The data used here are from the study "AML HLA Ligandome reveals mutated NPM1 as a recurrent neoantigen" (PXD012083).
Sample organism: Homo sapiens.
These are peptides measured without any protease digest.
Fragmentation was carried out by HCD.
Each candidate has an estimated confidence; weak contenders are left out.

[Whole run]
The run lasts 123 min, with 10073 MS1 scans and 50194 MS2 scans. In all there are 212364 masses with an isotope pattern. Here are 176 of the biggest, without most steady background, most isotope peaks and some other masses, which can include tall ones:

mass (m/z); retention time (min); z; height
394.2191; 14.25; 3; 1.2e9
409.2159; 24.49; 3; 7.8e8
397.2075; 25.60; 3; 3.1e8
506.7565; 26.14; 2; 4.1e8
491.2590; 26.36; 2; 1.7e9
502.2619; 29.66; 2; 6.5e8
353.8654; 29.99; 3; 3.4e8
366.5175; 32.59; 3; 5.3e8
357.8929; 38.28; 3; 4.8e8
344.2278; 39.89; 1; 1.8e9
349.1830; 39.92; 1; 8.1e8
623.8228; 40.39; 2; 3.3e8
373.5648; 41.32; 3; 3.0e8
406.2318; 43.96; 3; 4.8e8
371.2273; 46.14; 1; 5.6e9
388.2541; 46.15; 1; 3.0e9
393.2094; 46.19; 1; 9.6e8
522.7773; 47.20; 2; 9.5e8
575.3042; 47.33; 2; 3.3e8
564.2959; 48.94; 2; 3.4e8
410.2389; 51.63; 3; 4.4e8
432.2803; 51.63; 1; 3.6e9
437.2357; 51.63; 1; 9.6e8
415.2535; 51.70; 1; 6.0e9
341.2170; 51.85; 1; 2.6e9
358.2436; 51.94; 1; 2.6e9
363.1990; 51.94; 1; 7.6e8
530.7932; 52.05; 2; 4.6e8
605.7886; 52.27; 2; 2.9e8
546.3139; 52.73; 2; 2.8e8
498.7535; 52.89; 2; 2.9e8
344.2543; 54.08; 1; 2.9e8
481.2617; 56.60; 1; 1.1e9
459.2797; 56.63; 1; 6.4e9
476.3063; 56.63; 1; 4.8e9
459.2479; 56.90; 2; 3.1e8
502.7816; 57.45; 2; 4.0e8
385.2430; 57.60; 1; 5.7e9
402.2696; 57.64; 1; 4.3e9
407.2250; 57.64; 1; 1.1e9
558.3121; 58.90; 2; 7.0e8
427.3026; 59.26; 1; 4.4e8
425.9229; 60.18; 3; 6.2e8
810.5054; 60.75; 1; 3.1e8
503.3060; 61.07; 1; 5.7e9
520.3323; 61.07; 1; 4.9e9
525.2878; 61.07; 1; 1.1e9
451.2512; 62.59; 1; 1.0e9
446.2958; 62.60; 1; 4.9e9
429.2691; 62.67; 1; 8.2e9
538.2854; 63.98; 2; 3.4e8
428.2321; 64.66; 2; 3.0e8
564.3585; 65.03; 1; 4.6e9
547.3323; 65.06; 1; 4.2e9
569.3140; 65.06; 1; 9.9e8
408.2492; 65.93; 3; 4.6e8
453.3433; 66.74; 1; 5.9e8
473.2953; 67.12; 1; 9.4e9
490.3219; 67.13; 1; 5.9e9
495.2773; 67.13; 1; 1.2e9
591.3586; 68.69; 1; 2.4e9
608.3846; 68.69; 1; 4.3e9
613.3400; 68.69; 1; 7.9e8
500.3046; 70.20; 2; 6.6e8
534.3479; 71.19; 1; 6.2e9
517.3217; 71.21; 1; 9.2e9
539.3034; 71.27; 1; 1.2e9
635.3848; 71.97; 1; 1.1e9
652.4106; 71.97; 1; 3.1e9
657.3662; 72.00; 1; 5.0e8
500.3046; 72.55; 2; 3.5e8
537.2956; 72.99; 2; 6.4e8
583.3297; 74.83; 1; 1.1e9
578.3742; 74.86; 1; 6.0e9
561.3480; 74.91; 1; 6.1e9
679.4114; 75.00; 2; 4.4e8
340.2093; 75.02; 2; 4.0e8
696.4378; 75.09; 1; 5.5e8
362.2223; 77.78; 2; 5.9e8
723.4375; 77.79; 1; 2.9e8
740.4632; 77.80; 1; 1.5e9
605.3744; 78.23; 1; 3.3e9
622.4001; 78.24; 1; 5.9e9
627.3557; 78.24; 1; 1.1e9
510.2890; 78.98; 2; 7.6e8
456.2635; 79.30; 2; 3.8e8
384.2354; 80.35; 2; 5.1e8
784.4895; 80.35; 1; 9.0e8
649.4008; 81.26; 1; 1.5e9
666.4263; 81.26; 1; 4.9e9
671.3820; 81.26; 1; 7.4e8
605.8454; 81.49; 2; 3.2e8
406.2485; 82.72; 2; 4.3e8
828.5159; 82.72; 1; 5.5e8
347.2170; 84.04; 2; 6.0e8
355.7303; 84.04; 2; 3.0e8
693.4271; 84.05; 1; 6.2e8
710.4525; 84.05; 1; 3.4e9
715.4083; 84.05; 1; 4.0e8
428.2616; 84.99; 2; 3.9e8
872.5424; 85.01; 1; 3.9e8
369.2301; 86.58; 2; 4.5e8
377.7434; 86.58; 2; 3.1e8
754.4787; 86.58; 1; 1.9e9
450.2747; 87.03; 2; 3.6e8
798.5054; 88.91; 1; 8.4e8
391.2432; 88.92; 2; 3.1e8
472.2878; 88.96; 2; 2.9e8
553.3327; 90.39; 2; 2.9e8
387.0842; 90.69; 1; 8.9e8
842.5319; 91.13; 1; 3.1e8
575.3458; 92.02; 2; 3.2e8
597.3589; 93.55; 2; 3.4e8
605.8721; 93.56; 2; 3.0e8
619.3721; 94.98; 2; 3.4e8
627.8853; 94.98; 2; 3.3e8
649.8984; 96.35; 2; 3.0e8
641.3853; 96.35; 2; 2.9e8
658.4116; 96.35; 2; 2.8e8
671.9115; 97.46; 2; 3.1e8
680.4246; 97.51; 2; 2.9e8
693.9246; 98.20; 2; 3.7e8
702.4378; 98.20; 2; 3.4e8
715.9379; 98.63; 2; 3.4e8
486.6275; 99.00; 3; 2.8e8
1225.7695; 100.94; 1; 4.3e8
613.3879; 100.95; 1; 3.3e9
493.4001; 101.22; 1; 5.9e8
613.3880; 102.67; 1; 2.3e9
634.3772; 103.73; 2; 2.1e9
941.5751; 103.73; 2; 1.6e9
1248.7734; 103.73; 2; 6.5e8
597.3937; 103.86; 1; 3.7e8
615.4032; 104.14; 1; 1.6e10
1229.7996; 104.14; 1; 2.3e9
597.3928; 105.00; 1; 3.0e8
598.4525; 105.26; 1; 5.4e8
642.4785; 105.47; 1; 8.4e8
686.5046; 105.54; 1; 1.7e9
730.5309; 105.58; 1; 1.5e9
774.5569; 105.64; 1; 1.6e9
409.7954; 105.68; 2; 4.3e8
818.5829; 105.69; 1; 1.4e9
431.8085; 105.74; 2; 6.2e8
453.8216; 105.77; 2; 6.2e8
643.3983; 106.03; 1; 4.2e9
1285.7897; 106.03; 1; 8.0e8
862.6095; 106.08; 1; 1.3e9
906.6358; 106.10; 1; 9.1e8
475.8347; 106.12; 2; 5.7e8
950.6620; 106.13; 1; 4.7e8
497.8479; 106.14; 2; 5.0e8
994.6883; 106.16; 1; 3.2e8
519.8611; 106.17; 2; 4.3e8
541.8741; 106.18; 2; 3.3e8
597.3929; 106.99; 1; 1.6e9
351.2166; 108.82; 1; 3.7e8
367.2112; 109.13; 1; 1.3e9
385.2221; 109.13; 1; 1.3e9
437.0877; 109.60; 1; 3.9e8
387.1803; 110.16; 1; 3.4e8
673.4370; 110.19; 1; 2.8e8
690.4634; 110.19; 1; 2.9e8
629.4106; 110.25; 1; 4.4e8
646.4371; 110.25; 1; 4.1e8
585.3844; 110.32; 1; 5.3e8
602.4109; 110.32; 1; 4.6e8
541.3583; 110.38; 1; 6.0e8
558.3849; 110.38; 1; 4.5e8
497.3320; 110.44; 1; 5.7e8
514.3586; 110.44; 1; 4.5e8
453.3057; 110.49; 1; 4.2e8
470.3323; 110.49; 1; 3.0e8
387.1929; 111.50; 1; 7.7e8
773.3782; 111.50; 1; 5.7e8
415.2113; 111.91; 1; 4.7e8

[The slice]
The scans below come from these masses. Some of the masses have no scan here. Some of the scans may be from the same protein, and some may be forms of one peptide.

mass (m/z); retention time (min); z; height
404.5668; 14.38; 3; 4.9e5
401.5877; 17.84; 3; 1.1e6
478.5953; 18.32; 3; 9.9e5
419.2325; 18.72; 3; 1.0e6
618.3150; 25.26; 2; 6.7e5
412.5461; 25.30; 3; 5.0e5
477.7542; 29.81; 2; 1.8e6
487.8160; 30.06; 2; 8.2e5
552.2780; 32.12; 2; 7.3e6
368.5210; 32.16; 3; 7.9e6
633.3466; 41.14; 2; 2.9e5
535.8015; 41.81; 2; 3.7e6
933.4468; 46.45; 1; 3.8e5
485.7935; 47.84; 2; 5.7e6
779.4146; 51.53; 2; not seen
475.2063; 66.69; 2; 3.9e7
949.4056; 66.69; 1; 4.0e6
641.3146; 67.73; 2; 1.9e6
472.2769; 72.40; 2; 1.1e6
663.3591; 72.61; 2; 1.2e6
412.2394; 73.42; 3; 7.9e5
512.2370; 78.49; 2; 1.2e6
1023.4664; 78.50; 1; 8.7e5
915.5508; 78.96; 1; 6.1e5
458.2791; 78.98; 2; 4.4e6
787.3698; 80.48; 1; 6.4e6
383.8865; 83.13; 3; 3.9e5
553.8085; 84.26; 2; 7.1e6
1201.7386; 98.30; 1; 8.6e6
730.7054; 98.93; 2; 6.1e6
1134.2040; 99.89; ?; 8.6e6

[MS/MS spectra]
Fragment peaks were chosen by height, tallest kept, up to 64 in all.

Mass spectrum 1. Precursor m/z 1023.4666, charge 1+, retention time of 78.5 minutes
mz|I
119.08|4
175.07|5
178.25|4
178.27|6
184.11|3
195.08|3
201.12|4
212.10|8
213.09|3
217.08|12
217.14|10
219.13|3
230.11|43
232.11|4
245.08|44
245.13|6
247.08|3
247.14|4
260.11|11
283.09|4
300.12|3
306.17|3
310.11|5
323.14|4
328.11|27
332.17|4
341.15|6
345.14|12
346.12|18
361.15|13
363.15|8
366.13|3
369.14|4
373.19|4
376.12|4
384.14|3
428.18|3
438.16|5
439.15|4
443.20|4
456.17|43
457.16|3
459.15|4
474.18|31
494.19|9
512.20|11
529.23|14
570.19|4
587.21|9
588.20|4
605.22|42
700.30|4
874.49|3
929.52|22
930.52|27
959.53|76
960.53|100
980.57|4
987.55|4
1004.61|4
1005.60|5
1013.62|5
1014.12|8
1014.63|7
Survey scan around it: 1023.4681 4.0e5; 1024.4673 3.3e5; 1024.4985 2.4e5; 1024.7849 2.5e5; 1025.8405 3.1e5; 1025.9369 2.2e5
Match: DETQMISSL (99%)
Protein: Epidermal growth factor receptor substrate 15-like 1 (EPS15L1, Q9UBC2)
Marked peaks:
201.12 → y2-H2O
217.08 → a2
219.13 → y2
245.08 → b2
306.17 → y3
332.17 → internal MIS
346.12 → b3
361.15 → internal TQM
373.19 → internal QMI
456.17 → b4-H2O
457.16 → b4-NH3
474.18 → b4
587.21 → b5-H2O
588.20 → b5-NH3
605.22 → b5
700.30 → b6-H2O

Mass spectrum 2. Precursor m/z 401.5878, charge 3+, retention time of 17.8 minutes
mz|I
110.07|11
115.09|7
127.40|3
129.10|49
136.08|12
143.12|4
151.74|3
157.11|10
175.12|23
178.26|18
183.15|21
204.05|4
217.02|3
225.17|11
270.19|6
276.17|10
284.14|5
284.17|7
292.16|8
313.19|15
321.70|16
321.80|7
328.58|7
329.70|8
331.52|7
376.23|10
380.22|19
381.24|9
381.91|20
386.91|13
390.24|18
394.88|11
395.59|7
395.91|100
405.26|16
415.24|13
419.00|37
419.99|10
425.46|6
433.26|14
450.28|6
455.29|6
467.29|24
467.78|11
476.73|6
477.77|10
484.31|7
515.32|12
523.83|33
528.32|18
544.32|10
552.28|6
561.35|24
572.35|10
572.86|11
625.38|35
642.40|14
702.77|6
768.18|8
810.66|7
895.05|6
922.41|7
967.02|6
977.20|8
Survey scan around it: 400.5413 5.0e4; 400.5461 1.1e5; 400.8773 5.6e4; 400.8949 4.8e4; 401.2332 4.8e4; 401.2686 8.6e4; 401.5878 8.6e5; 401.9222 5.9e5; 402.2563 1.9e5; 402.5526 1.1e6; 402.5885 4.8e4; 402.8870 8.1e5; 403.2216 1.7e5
Match: RIYKPLRTR (99%)
Protein: Ribosome biogenesis protein BOP1 (BOP1, Q14137)
Marked peaks:
136.08 → imm(Y)
157.11 → y1-H2O
175.12 → y1
270.19 → b2
276.17 → y2
292.16 → internal YK
313.19 → y5-NH3²⁺
321.70 → y5²⁺
329.70 → b5²⁺
395.59 → precursor-H2O³⁺
395.91 → precursor-NH3³⁺
405.26 → a3
415.24 → b3-H2O
433.26 → b3
455.29 → b7-H2O²⁺
467.29 → y7²⁺
515.32 → y8-NH3²⁺
523.83 → y8²⁺
528.32 → y4-NH3
544.32 → b4-NH3
561.35 → b4
625.38 → y5-NH3
642.40 → y5

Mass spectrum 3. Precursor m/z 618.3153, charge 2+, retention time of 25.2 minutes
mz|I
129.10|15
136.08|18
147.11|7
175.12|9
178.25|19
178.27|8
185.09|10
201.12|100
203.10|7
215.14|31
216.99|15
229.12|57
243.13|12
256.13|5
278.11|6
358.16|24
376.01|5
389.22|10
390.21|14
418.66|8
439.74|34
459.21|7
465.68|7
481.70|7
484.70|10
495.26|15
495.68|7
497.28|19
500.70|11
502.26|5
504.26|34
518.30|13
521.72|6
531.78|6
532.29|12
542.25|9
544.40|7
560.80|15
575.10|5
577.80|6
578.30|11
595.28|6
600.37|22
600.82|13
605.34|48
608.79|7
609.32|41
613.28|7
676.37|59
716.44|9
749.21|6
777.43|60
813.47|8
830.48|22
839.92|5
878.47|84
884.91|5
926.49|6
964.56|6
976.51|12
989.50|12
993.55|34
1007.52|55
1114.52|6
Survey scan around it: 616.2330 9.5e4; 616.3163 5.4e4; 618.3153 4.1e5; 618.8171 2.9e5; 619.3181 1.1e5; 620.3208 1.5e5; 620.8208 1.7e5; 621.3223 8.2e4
Match: DLETTASKTNR (99%)
Protein: ARF GTPase-activating protein GIT2 (GIT2, Q14161)
Marked peaks:
175.12 → y1
185.09 → internal TT-H2O
201.12 → a2
203.10 → internal TT
215.14 → internal LE-CO
229.12 → b2
243.13 → internal LE
358.16 → b3
389.22 → y7²⁺
390.21 → y3
439.74 → y8²⁺
459.21 → b4
495.26 → y9-H2O²⁺
504.26 → y9²⁺
518.30 → y4
542.25 → b5-H2O
560.80 → y10²⁺
605.34 → y5
613.28 → b6-H2O
676.37 → y6
777.43 → y7
878.47 → y8
989.50 → y9-H2O
1007.52 → y9

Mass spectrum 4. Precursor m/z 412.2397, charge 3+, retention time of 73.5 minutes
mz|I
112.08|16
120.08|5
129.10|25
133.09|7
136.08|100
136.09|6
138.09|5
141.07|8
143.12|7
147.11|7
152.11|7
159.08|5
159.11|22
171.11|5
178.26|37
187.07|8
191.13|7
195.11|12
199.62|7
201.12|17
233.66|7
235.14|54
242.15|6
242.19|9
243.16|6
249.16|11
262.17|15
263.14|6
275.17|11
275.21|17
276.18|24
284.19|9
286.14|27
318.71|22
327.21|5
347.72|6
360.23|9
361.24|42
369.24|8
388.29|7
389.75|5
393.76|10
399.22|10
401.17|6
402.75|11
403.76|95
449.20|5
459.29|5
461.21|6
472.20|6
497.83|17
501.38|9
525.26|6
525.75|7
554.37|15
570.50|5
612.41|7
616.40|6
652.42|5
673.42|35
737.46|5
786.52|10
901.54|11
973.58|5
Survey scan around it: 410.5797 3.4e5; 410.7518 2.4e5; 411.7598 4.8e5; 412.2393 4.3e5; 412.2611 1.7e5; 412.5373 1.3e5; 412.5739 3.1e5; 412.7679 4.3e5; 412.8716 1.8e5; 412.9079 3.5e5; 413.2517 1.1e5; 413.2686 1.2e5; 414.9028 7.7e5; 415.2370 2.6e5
Match: YVADLGDILKK (99%)
Protein: Ornithine decarboxylase (ODC1, P11926)
Marked peaks:
129.10 → y1-H2O
136.08 → imm(Y)
147.11 → y1
235.14 → a2
263.14 → b2
275.21 → y2
286.14 → internal VAD
388.29 → y3
393.76 → y7²⁺
399.22 → internal VADL
401.17 → internal DLGD
449.20 → b4
501.38 → y4
616.40 → y5
673.42 → y6
786.52 → y7
901.54 → y8

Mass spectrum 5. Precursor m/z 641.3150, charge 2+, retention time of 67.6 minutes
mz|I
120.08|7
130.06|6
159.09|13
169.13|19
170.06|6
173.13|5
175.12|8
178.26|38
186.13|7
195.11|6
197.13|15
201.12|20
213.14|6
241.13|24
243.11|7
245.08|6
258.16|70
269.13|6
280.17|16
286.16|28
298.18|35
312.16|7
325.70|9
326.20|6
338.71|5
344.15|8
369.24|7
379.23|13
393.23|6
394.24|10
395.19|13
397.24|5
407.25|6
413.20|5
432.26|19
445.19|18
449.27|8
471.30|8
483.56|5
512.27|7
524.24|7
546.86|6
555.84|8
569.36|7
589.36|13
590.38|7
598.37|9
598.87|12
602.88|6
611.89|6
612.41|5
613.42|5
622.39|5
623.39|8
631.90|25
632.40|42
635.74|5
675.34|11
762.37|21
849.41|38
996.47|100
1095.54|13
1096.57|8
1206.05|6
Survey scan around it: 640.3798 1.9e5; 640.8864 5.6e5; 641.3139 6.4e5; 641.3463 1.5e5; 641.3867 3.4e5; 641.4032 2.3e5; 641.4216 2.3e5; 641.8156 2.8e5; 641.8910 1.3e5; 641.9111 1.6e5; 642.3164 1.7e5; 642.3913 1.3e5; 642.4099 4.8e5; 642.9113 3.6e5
Match: WVFSSGADGTVR (99%)
Protein: Ribosome biogenesis protein BOP1 (BOP1, Q14137)
Marked peaks:
120.08 → imm(F)
159.09 → imm(W)
175.12 → y1
258.16 → a2
286.16 → b2
432.26 → y4
675.34 → y7
762.37 → y8
849.41 → y9
996.47 → y10
1095.54 → y11

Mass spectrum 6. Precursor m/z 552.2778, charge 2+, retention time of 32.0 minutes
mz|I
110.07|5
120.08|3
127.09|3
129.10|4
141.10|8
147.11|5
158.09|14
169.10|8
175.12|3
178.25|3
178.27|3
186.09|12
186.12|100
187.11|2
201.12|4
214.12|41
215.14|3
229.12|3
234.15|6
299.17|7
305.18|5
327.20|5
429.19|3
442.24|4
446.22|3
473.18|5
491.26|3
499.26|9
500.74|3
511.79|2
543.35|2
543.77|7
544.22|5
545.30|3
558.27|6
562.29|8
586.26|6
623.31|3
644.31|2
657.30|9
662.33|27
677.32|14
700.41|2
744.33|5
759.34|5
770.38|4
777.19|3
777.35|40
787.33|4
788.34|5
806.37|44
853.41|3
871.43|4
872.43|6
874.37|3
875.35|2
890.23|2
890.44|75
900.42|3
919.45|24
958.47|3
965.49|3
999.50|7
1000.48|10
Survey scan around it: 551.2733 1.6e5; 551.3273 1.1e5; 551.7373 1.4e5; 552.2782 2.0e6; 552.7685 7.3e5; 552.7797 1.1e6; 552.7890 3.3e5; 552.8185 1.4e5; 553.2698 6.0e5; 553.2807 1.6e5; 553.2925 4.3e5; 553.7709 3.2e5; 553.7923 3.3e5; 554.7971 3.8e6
Match: NVIDYGHASK (99%)
Protein: Zinc finger protein 638 (ZNF638, Q14966)
Marked peaks:
110.07 → imm(H)
129.10 → y1-H2O
147.11 → y1
186.12 → a2
201.12 → internal ID-CO
214.12 → b2
229.12 → internal ID
234.15 → y2
305.18 → y3
327.20 → b3
429.19 → internal YGHA
442.24 → y4
473.18 → internal DYGH
499.26 → y5
543.77 → precursor-NH3²⁺
644.31 → b6-H2O
759.34 → y7-H2O
777.35 → y7
872.43 → y8-H2O
890.44 → y8

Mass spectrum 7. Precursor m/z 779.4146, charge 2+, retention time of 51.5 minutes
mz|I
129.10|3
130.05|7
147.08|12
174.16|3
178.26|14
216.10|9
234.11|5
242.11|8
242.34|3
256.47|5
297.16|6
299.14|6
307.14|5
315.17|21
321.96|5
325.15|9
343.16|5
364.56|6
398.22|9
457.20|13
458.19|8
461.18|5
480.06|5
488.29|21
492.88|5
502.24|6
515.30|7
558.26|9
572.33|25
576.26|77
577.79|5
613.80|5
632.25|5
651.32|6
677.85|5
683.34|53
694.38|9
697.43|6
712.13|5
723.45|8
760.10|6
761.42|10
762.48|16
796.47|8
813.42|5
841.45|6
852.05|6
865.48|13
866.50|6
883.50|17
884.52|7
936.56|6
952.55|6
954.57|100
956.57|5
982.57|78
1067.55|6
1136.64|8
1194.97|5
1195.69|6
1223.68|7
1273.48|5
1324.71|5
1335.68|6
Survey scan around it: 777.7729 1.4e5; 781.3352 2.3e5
Match: RTVGTPIASVPGSTNT (90%)
Protein: 26S proteasome non-ATPase regulatory subunit 1 (PSMD1, Q99460)
Marked peaks:
216.10 → y2-H2O
234.11 → y2
242.11 → internal PGS
343.16 → internal PGST
457.20 → internal PGSTN
515.30 → b5
558.26 → y6-H2O
576.26 → y6
796.47 → b8
865.48 → b9-H2O
883.50 → b9
954.57 → a10
982.57 → b10
1136.64 → b12
1195.69 → a13
1223.68 → b13
1324.71 → b14

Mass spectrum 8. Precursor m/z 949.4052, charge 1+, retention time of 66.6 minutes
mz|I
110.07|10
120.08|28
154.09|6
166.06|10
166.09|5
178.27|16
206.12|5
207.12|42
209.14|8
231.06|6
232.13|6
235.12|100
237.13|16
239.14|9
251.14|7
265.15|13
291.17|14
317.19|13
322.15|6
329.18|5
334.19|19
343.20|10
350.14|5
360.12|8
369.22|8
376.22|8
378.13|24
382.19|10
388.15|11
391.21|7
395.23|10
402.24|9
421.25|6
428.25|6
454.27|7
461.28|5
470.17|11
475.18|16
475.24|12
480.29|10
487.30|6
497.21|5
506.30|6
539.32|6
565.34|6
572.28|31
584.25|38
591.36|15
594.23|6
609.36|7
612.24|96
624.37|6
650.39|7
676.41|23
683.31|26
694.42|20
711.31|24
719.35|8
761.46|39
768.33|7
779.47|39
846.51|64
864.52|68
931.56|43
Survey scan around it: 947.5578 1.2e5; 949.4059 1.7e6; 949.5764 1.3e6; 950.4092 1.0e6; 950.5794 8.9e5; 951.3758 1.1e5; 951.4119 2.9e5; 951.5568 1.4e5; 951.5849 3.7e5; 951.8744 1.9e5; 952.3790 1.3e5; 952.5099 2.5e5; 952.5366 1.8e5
Match: DDFPHVGY (99%)
Protein: Ribosome biogenesis protein BOP1 (BOP1, Q14137)
Marked peaks:
110.07 → imm(H)
120.08 → imm(F)
231.06 → b2
334.19 → internal PHV
350.14 → a3
378.13 → b3
382.19 → internal FPH
391.21 → internal PHVG
475.18 → b4
497.21 → internal DFPH
572.28 → y5
584.25 → a5
594.23 → b5-H2O
612.24 → b5
683.31 → a6
711.31 → b6
719.35 → y6
768.33 → b7

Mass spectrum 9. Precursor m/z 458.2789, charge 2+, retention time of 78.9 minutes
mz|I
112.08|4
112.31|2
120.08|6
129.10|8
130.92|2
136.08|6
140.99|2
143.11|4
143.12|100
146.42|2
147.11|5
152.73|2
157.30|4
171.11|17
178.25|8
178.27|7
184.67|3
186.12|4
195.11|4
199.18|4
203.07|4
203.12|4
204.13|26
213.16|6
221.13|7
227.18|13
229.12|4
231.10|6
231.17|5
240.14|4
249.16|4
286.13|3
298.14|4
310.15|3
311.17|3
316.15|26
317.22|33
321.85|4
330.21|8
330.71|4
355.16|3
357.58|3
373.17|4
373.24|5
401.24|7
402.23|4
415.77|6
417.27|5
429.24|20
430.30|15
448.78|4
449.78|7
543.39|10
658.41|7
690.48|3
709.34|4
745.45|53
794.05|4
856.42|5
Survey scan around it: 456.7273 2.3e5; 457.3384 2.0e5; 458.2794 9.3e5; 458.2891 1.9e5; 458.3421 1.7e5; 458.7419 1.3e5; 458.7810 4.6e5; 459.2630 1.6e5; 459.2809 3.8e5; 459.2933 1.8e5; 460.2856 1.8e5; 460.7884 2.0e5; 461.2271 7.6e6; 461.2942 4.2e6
Match: GLSDIILGK (99%)
Protein: Epidermal growth factor receptor substrate 15-like 1 (EPS15L1, Q9UBC2)
Marked peaks:
129.10 → y1-H2O
143.12 → a2
147.11 → y1
171.11 → b2
186.12 → y2-H2O
199.18 → internal II-CO
203.07 → internal SD
204.13 → y2
227.18 → internal II
229.12 → internal DI
240.14 → b3-H2O
298.14 → internal LSD-H2O
316.15 → internal LSD
317.22 → y3
355.16 → b4-H2O
373.17 → b4
429.24 → internal LSDI
430.30 → y4
543.39 → y5
658.41 → y6
745.45 → y7

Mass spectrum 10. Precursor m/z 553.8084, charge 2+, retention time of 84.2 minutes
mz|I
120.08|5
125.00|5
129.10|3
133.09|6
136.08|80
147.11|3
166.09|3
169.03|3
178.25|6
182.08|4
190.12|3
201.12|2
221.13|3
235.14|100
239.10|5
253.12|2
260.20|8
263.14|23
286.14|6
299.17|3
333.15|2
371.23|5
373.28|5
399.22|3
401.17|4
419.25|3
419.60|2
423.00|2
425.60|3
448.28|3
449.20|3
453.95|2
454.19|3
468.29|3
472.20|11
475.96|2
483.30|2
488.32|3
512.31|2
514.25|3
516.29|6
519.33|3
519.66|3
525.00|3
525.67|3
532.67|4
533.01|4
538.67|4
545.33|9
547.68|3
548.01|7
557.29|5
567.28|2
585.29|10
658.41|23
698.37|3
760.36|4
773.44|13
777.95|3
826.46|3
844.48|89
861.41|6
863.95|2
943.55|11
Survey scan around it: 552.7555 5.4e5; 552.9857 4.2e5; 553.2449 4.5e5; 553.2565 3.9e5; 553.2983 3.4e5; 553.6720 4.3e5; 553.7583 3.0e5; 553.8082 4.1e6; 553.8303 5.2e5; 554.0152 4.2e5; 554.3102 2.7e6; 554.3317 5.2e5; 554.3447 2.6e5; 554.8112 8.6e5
Against scan 4, the neutral mass is about 128.10 Da lighter. Shared peaks include that scan's b2, b4 and y1. Shifted by that mass: scan 4's y3 to 260.20 (y2 here), y4 to 373.28 (y3 here), y6 to 545.33 (y5 here), y7 to 658.41 (y6 here), y8 to 773.44 (y7 here).
Match: YVADLGDILK (99%)
Protein: Ornithine decarboxylase (ODC1, P11926)
Marked peaks:
129.10 → y1-H2O
136.08 → imm(Y)
147.11 → y1
235.14 → a2
260.20 → y2
263.14 → b2
286.14 → internal VAD
373.28 → y3
399.22 → internal VADL
401.17 → internal DLGD
449.20 → b4
545.33 → y5
658.41 → y6
773.44 → y7
826.46 → y8-H2O
844.48 → y8
943.55 → y9

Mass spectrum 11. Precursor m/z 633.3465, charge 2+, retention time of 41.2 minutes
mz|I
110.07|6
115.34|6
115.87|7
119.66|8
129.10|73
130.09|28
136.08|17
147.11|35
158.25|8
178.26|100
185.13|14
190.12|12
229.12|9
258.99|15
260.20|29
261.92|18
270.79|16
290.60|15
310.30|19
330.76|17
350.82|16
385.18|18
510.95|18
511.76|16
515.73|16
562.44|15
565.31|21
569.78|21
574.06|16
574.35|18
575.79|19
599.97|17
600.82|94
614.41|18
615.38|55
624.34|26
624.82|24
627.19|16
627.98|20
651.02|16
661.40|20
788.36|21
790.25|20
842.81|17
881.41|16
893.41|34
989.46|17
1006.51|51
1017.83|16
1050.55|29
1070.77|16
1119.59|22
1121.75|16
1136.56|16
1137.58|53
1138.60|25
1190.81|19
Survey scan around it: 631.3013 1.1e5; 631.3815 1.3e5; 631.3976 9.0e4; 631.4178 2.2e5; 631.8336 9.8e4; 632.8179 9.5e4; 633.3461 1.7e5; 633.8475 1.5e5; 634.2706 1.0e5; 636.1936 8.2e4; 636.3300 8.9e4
Match: KSFNQSSNLLK (99%)
Protein: Zinc finger and SCAN domain-containing protein 20 (ZSCAN20, P17040)
Marked peaks:
129.10 → y1-H2O
130.09 → y1-NH3
147.11 → y1
260.20 → y2
574.35 → y5
624.34 → precursor-H2O²⁺
624.82 → precursor-NH3²⁺
661.40 → y6
893.41 → b8
989.46 → b9-NH3
1006.51 → b9
1050.55 → y9
1119.59 → b10
1137.58 → y10

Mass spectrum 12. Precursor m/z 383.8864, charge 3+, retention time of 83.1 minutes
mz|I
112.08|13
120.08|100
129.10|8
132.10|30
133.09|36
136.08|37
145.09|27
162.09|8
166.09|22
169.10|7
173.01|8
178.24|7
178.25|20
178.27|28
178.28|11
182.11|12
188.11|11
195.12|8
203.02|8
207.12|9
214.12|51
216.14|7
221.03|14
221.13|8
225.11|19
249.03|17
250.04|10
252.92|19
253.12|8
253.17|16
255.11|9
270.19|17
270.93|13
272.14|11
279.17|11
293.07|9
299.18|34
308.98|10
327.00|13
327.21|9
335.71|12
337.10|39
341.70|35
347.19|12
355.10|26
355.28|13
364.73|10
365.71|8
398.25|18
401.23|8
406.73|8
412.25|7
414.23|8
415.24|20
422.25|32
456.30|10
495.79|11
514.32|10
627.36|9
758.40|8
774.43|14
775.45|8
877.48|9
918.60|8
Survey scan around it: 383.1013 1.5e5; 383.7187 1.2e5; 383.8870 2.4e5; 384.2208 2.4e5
Match: unassigned

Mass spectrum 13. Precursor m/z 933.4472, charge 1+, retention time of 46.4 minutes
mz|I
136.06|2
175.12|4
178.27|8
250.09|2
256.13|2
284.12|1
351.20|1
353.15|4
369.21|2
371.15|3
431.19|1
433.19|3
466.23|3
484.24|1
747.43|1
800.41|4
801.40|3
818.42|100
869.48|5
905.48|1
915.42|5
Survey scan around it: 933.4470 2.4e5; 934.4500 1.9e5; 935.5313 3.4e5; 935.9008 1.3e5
Match: DPASIMSGR (99%)
Protein: ARF GTPase-activating protein GIT2 (GIT2, Q14161)
Marked peaks:
175.12 → y1
256.13 → a3
284.12 → b3
353.15 → b4-H2O
369.21 → internal PASI
371.15 → b4
433.19 → y4-NH3
466.23 → b5-H2O
484.24 → b5
800.41 → y8-H2O
801.40 → y8-NH3
818.42 → y8
915.42 → precursor-H2O

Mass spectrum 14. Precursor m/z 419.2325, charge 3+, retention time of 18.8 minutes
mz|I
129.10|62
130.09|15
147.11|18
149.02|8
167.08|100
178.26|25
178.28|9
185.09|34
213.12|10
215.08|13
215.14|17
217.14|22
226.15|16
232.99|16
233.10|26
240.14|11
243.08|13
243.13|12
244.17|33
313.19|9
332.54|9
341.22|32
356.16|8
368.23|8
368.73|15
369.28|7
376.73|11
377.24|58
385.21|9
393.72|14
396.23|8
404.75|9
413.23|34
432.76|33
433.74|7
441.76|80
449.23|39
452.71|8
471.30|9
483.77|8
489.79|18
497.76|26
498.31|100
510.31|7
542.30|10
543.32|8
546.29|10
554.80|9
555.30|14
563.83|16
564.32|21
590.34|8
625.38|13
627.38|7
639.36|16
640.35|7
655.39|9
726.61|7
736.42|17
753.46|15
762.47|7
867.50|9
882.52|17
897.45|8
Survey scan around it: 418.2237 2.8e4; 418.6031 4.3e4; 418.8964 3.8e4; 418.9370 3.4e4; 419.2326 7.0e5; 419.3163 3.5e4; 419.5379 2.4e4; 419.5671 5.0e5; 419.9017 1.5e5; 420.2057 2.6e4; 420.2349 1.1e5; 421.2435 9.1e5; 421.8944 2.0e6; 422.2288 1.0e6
Match: EMIEKRQPPK (99%)
Protein: WD repeat-containing protein 76 (WDR76, Q9H967)
Marked peaks:
129.10 → y1-H2O
130.09 → y1-NH3
147.11 → y1
215.14 → internal IE-CO
226.15 → y2-H2O
233.10 → a2
243.08 → b2-H2O
243.13 → internal IE
244.17 → y2
313.19 → y5²⁺
332.54 → y8³⁺
341.22 → y3
356.16 → b3-H2O
368.73 → y6-NH3²⁺
377.24 → y6²⁺
385.21 → b6-H2O²⁺
413.23 → precursor-H2O³⁺
432.76 → y7-H2O²⁺
441.76 → y7²⁺
449.23 → b7-H2O²⁺
489.79 → y8-NH3²⁺
497.76 → b8-H2O²⁺
498.31 → y8²⁺
510.31 → internal KRQP
546.29 → b9-H2O²⁺
555.30 → b9²⁺
563.83 → y9²⁺
625.38 → y5
753.46 → y6
882.52 → y7
897.45 → b7-H2O

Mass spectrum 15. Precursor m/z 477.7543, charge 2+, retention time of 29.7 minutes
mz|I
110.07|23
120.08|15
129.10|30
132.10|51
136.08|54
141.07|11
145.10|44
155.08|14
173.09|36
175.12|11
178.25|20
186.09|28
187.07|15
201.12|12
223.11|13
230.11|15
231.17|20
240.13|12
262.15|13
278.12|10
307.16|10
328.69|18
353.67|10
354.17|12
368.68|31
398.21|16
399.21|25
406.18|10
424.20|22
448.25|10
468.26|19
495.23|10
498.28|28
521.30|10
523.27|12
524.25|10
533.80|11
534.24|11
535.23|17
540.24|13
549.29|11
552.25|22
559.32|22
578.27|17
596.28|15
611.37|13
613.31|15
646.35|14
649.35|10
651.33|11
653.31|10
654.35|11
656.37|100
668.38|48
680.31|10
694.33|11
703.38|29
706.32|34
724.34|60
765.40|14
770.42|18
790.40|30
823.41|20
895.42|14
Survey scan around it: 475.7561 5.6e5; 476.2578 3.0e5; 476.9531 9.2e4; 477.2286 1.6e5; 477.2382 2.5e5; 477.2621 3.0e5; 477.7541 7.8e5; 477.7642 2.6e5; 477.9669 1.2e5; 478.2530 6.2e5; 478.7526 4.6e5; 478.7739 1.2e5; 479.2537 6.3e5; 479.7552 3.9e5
Match: ATQGHTQVL (99%)
Protein: Ribosome biogenesis protein BOP1 (BOP1, Q14137)
Marked peaks:
110.07 → imm(H)
132.10 → y1
145.10 → a2
155.08 → b2-H2O
173.09 → b2
231.17 → y2
353.67 → b7-H2O²⁺
424.20 → internal TQGH
495.23 → b5
578.27 → b6-H2O
596.28 → b6
654.35 → y6
706.32 → b7-H2O
724.34 → b7
765.40 → y7-NH3
823.41 → b8

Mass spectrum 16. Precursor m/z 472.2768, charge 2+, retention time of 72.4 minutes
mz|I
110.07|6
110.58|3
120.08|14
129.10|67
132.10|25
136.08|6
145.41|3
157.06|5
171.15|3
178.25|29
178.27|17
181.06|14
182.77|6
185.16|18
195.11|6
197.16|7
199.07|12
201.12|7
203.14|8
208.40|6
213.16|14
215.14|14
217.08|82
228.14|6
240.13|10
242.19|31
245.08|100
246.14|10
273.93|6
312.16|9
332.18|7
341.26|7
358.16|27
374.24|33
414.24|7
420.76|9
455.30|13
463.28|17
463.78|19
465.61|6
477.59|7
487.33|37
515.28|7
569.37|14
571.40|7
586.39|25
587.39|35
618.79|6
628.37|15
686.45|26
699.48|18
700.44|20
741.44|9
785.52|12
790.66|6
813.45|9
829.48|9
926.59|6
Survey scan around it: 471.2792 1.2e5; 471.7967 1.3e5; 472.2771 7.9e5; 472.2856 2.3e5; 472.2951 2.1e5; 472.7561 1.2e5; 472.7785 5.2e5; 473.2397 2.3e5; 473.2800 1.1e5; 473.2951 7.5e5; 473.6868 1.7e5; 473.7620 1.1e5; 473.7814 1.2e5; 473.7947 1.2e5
Match: DEIVLKNL (99%)
Protein: 5-taurinomethyluridine-[tRNA] synthase subunit MTO1, mitochondrial (MTO1, Q9Y2Z2)
Marked peaks:
132.10 → y1
217.08 → a2
245.08 → b2
246.14 → y2
341.26 → internal VLK
358.16 → b3
374.24 → y3
455.30 → internal VLKN
487.33 → y4
569.37 → y5-NH3
586.39 → y5
699.48 → y6

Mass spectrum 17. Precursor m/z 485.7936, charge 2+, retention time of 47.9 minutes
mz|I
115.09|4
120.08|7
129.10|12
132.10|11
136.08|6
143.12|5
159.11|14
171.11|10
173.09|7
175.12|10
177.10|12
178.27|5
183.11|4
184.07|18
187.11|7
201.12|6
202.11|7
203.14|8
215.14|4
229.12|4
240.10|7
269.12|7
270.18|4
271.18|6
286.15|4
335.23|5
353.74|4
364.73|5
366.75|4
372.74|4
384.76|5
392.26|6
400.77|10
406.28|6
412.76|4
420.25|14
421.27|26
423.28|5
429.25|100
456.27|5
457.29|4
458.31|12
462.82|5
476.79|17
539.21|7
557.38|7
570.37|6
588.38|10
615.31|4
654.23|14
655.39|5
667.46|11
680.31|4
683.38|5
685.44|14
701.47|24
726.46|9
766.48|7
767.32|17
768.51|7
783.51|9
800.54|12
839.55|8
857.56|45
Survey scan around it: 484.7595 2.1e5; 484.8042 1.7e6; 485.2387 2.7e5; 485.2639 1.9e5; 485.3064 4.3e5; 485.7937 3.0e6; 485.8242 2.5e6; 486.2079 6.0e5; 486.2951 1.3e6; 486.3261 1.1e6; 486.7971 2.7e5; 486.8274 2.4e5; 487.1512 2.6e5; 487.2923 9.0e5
Match: ERQVGLRL (99%)
Protein: Ribosome biogenesis protein BOP1 (BOP1, Q14137)
Marked peaks:
132.10 → y1
269.12 → b2-NH3
271.18 → y2-NH3
286.15 → b2
412.76 → y7-NH3²⁺
420.25 → b7²⁺
421.27 → y7²⁺
458.31 → y4
476.79 → precursor-H2O²⁺
557.38 → y5
655.39 → a6
683.38 → b6
685.44 → y6

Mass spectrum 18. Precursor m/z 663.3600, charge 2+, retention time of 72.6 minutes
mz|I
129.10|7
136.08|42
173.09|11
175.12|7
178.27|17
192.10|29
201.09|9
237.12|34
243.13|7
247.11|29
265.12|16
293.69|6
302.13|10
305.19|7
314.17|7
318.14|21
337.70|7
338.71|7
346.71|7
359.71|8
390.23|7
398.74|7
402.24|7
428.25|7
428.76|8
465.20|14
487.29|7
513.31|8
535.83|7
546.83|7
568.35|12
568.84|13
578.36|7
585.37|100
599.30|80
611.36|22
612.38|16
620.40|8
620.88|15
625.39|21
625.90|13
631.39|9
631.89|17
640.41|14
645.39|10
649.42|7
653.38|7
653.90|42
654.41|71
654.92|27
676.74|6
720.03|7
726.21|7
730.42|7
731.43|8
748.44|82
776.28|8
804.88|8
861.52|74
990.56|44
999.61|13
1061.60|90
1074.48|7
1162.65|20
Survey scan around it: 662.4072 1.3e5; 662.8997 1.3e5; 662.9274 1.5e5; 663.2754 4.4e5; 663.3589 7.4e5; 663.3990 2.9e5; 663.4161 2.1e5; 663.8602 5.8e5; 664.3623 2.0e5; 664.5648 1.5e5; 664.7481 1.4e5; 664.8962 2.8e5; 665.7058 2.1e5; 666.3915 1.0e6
Match: YTAELYPTIVR (99%)
Protein: Solute carrier family 22 member 16 (SLC22A16, Q86VW1)
Marked peaks:
136.08 → imm(Y)
173.09 → internal TA
175.12 → y1
201.09 → internal AE
237.12 → a2
243.13 → internal EL
247.11 → b2-H2O
265.12 → b2
302.13 → internal TAE
314.17 → internal AEL
318.14 → b3-H2O
465.20 → b4
585.37 → y5
730.42 → y6-H2O
748.44 → y6
861.52 → y7
990.56 → y8
1061.60 → y9
1162.65 → y10

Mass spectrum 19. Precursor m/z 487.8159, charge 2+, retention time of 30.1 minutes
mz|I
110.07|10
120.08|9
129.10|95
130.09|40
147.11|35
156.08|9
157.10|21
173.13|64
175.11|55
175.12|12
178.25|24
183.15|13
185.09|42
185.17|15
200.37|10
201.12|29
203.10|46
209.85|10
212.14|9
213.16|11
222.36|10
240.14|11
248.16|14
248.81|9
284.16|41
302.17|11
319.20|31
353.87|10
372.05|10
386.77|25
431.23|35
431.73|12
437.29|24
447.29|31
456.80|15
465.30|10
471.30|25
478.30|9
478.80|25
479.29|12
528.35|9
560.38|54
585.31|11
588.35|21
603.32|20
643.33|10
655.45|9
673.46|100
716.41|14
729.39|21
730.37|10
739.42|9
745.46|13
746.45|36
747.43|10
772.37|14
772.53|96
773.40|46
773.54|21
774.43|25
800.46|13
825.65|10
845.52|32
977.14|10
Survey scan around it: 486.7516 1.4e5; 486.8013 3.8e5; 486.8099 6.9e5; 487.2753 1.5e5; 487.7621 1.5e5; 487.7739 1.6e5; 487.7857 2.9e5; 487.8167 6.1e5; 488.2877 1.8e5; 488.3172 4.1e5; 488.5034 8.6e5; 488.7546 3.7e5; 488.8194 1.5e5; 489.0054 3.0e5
Match: TTVLIKTAK (99%)
Protein: WD repeat-containing protein 76 (WDR76, Q9H967)
Marked peaks:
129.10 → y1-H2O
130.09 → y1-NH3
147.11 → y1
175.11 → a2
185.09 → b2-H2O
185.17 → internal VL-CO
201.12 → y2-NH3
203.10 → b2
213.16 → internal VL
284.16 → b3-H2O
302.17 → b3
319.20 → y3
386.77 → y7²⁺
437.29 → y8²⁺
447.29 → y4
560.38 → y5
655.45 → y6-H2O
673.46 → y6
772.53 → y7

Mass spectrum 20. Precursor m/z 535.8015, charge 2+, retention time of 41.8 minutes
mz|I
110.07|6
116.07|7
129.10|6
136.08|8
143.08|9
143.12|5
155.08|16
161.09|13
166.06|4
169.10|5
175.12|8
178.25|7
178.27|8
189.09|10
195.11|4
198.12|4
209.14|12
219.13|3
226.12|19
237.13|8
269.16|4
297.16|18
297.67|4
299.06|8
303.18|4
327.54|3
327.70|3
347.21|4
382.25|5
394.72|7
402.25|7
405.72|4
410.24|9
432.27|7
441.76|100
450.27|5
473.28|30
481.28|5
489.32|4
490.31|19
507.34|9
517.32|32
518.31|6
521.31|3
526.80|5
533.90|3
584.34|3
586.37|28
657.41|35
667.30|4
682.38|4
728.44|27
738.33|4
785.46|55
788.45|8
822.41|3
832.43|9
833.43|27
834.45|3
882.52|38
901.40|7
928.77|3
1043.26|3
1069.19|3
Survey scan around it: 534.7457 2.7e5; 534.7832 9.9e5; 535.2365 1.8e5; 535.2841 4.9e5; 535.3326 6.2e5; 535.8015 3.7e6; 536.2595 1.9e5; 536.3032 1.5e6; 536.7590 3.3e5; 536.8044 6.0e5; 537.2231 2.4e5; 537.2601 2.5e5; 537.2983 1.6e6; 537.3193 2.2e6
Match: STPGAALAVQR (99%)
Protein: Leucine-rich repeat-containing protein 34 (LRRC34, Q8IZ02)
Marked peaks:
143.08 → internal AA
155.08 → internal PG
161.09 → a2
175.12 → y1
189.09 → b2
226.12 → internal PGA
297.16 → internal PGAA
303.18 → y2
402.25 → y3
410.24 → internal PGAAL
441.76 → y9²⁺
473.28 → y4
481.28 → internal PGAALA
526.80 → precursor-H2O²⁺
586.37 → y5
657.41 → y6
728.44 → y7
785.46 → y8
882.52 → y9

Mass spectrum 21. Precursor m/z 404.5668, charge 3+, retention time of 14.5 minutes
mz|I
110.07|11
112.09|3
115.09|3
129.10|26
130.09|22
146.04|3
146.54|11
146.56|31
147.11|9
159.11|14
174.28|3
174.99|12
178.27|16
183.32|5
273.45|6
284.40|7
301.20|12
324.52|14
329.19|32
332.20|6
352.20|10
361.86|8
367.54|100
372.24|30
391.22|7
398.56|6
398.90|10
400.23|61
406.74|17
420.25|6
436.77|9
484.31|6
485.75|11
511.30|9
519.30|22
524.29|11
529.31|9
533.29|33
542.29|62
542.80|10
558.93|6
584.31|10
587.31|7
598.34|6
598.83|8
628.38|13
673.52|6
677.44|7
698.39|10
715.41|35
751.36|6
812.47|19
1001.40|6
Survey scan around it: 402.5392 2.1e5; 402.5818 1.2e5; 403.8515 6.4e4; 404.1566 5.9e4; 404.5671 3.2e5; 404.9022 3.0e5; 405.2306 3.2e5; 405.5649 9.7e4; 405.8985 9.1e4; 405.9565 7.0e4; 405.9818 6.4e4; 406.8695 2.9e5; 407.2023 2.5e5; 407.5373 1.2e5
Match: RTAAPSVRPEK (99%)
Protein: Ribosome biogenesis protein BOP1 (BOP1, Q14137)
Marked peaks:
112.09 → imm(R-NH3)
129.10 → y1-H2O
130.09 → y1-NH3
147.11 → y1
301.20 → a3
329.19 → b3
372.24 → a4
398.56 → precursor-H2O³⁺
398.90 → precursor-NH3³⁺
400.23 → b4
406.74 → y7²⁺
420.25 → b8²⁺
511.30 → y4-H2O
519.30 → y10-H2O²⁺
524.29 → b10-H2O²⁺
529.31 → y4
533.29 → b10²⁺
584.31 → b6
628.38 → y5
698.39 → y6-NH3
715.41 → y6
812.47 → y7

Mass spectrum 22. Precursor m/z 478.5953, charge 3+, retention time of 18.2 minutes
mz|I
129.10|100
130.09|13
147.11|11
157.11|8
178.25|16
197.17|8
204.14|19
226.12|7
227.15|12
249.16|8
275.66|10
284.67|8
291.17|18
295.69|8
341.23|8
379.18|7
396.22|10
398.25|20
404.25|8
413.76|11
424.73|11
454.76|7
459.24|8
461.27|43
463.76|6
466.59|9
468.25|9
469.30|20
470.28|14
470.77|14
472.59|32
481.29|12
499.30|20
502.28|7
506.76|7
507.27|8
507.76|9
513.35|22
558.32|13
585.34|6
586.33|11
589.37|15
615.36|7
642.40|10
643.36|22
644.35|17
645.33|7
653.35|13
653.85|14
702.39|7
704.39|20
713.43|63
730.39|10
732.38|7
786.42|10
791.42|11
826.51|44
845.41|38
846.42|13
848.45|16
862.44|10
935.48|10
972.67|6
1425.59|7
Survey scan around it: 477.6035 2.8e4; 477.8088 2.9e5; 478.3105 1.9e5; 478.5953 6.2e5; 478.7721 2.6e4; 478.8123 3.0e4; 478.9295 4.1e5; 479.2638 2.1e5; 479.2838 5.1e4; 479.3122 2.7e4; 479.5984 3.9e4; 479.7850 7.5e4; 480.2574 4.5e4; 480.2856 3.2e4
Match: RLAGTSGSDKGLSGK (99%)
Protein: Thymocyte nuclear protein 1 (THYN1, Q9P016)
Marked peaks:
129.10 → y1-H2O
130.09 → y1-NH3
147.11 → y1
204.14 → y2
284.67 → b6-H2O²⁺
291.17 → y3
341.23 → b3
396.22 → y8²⁺
398.25 → b4
404.25 → y4
424.73 → y9²⁺
459.24 → y10-H2O²⁺
461.27 → y5
468.25 → y10²⁺
472.59 → precursor-H2O³⁺
481.29 → b5-H2O
499.30 → b5
506.76 → b11-H2O²⁺
507.27 → b11-H2O²⁺ 13C
507.76 → b11-H2O²⁺ 13C2
586.33 → b6
589.37 → y6
615.36 → a7
643.36 → b7
704.39 → y7
730.39 → b8
791.42 → y8
845.41 → b9
848.45 → y9
935.48 → y10

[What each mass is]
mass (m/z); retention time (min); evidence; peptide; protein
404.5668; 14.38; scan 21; RTAAPSVRPEK; BOP1
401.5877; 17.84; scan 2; RIYKPLRTR; BOP1
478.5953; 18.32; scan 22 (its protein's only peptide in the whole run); RLAGTSGSDKGLSGK; THYN1 (rests on one peptide)
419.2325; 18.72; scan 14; EMIEKRQPPK; WDR76
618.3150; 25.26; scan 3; DLETTASKTNR; GIT2
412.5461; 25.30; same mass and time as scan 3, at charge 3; DLETTASKTNR; GIT2
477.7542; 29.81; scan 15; ATQGHTQVL; BOP1
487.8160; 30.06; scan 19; TTVLIKTAK; WDR76
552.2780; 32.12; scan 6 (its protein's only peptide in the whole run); NVIDYGHASK; ZNF638 (rests on one peptide)
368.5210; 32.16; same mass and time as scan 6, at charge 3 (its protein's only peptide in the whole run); NVIDYGHASK; ZNF638 (rests on one peptide)
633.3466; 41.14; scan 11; KSFNQSSNLLK; ZSCAN20
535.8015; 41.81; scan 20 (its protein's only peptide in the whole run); STPGAALAVQR; LRRC34 (rests on one peptide)
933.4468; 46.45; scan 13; DPASIMSGR; GIT2
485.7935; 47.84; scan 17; ERQVGLRL; BOP1
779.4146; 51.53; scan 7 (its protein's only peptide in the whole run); RTVGTPIASVPGSTNT; PSMD1 (rests on one peptide)
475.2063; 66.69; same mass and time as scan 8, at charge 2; DDFPHVGY; BOP1
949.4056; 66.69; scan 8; DDFPHVGY; BOP1
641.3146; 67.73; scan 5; WVFSSGADGTVR; BOP1
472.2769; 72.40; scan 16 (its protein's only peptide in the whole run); DEIVLKNL; MTO1 (rests on one peptide)
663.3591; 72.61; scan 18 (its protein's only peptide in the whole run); YTAELYPTIVR; SLC22A16 (rests on one peptide)
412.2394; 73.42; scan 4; YVADLGDILKK; ODC1
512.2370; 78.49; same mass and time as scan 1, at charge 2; DETQMISSL; EPS15L1
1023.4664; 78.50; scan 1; DETQMISSL; EPS15L1
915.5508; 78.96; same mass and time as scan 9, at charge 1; GLSDIILGK; EPS15L1
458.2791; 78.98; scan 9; GLSDIILGK; EPS15L1
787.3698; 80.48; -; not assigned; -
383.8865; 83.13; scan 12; not assigned; -
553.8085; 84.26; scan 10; YVADLGDILK; ODC1
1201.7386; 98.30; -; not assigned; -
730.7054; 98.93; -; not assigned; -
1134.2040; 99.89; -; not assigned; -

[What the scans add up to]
- Scans 1 and 9: 2 peptides of Epidermal growth factor receptor substrate 15-like 1 (EPS15L1, Q9UBC2). These scans cover residues 47-55 and 472-480 of its 864 residues.
- Scans 2, 5, 8, 15, 17 and 21: 6 peptides of Ribosome biogenesis protein BOP1 (BOP1, Q14137). These scans cover residues 9-19, 145-152, 158-166, 522-529, 554-562 and 732-743 of its 746 residues.
- Scans 3 and 13: 2 peptides of ARF GTPase-activating protein GIT2 (GIT2, Q14161). These scans cover residues 82-90 and 402-412 of its 759 residues.
- Scans 4 and 10: 2 peptides of Ornithine decarboxylase (ODC1, P11926). These scans cover residues 41-51 of its 461 residues.
- Scans 14 and 19: 2 peptides of WD repeat-containing protein 76 (WDR76, Q9H967). These scans cover residues 40-48 and 191-200 of its 626 residues.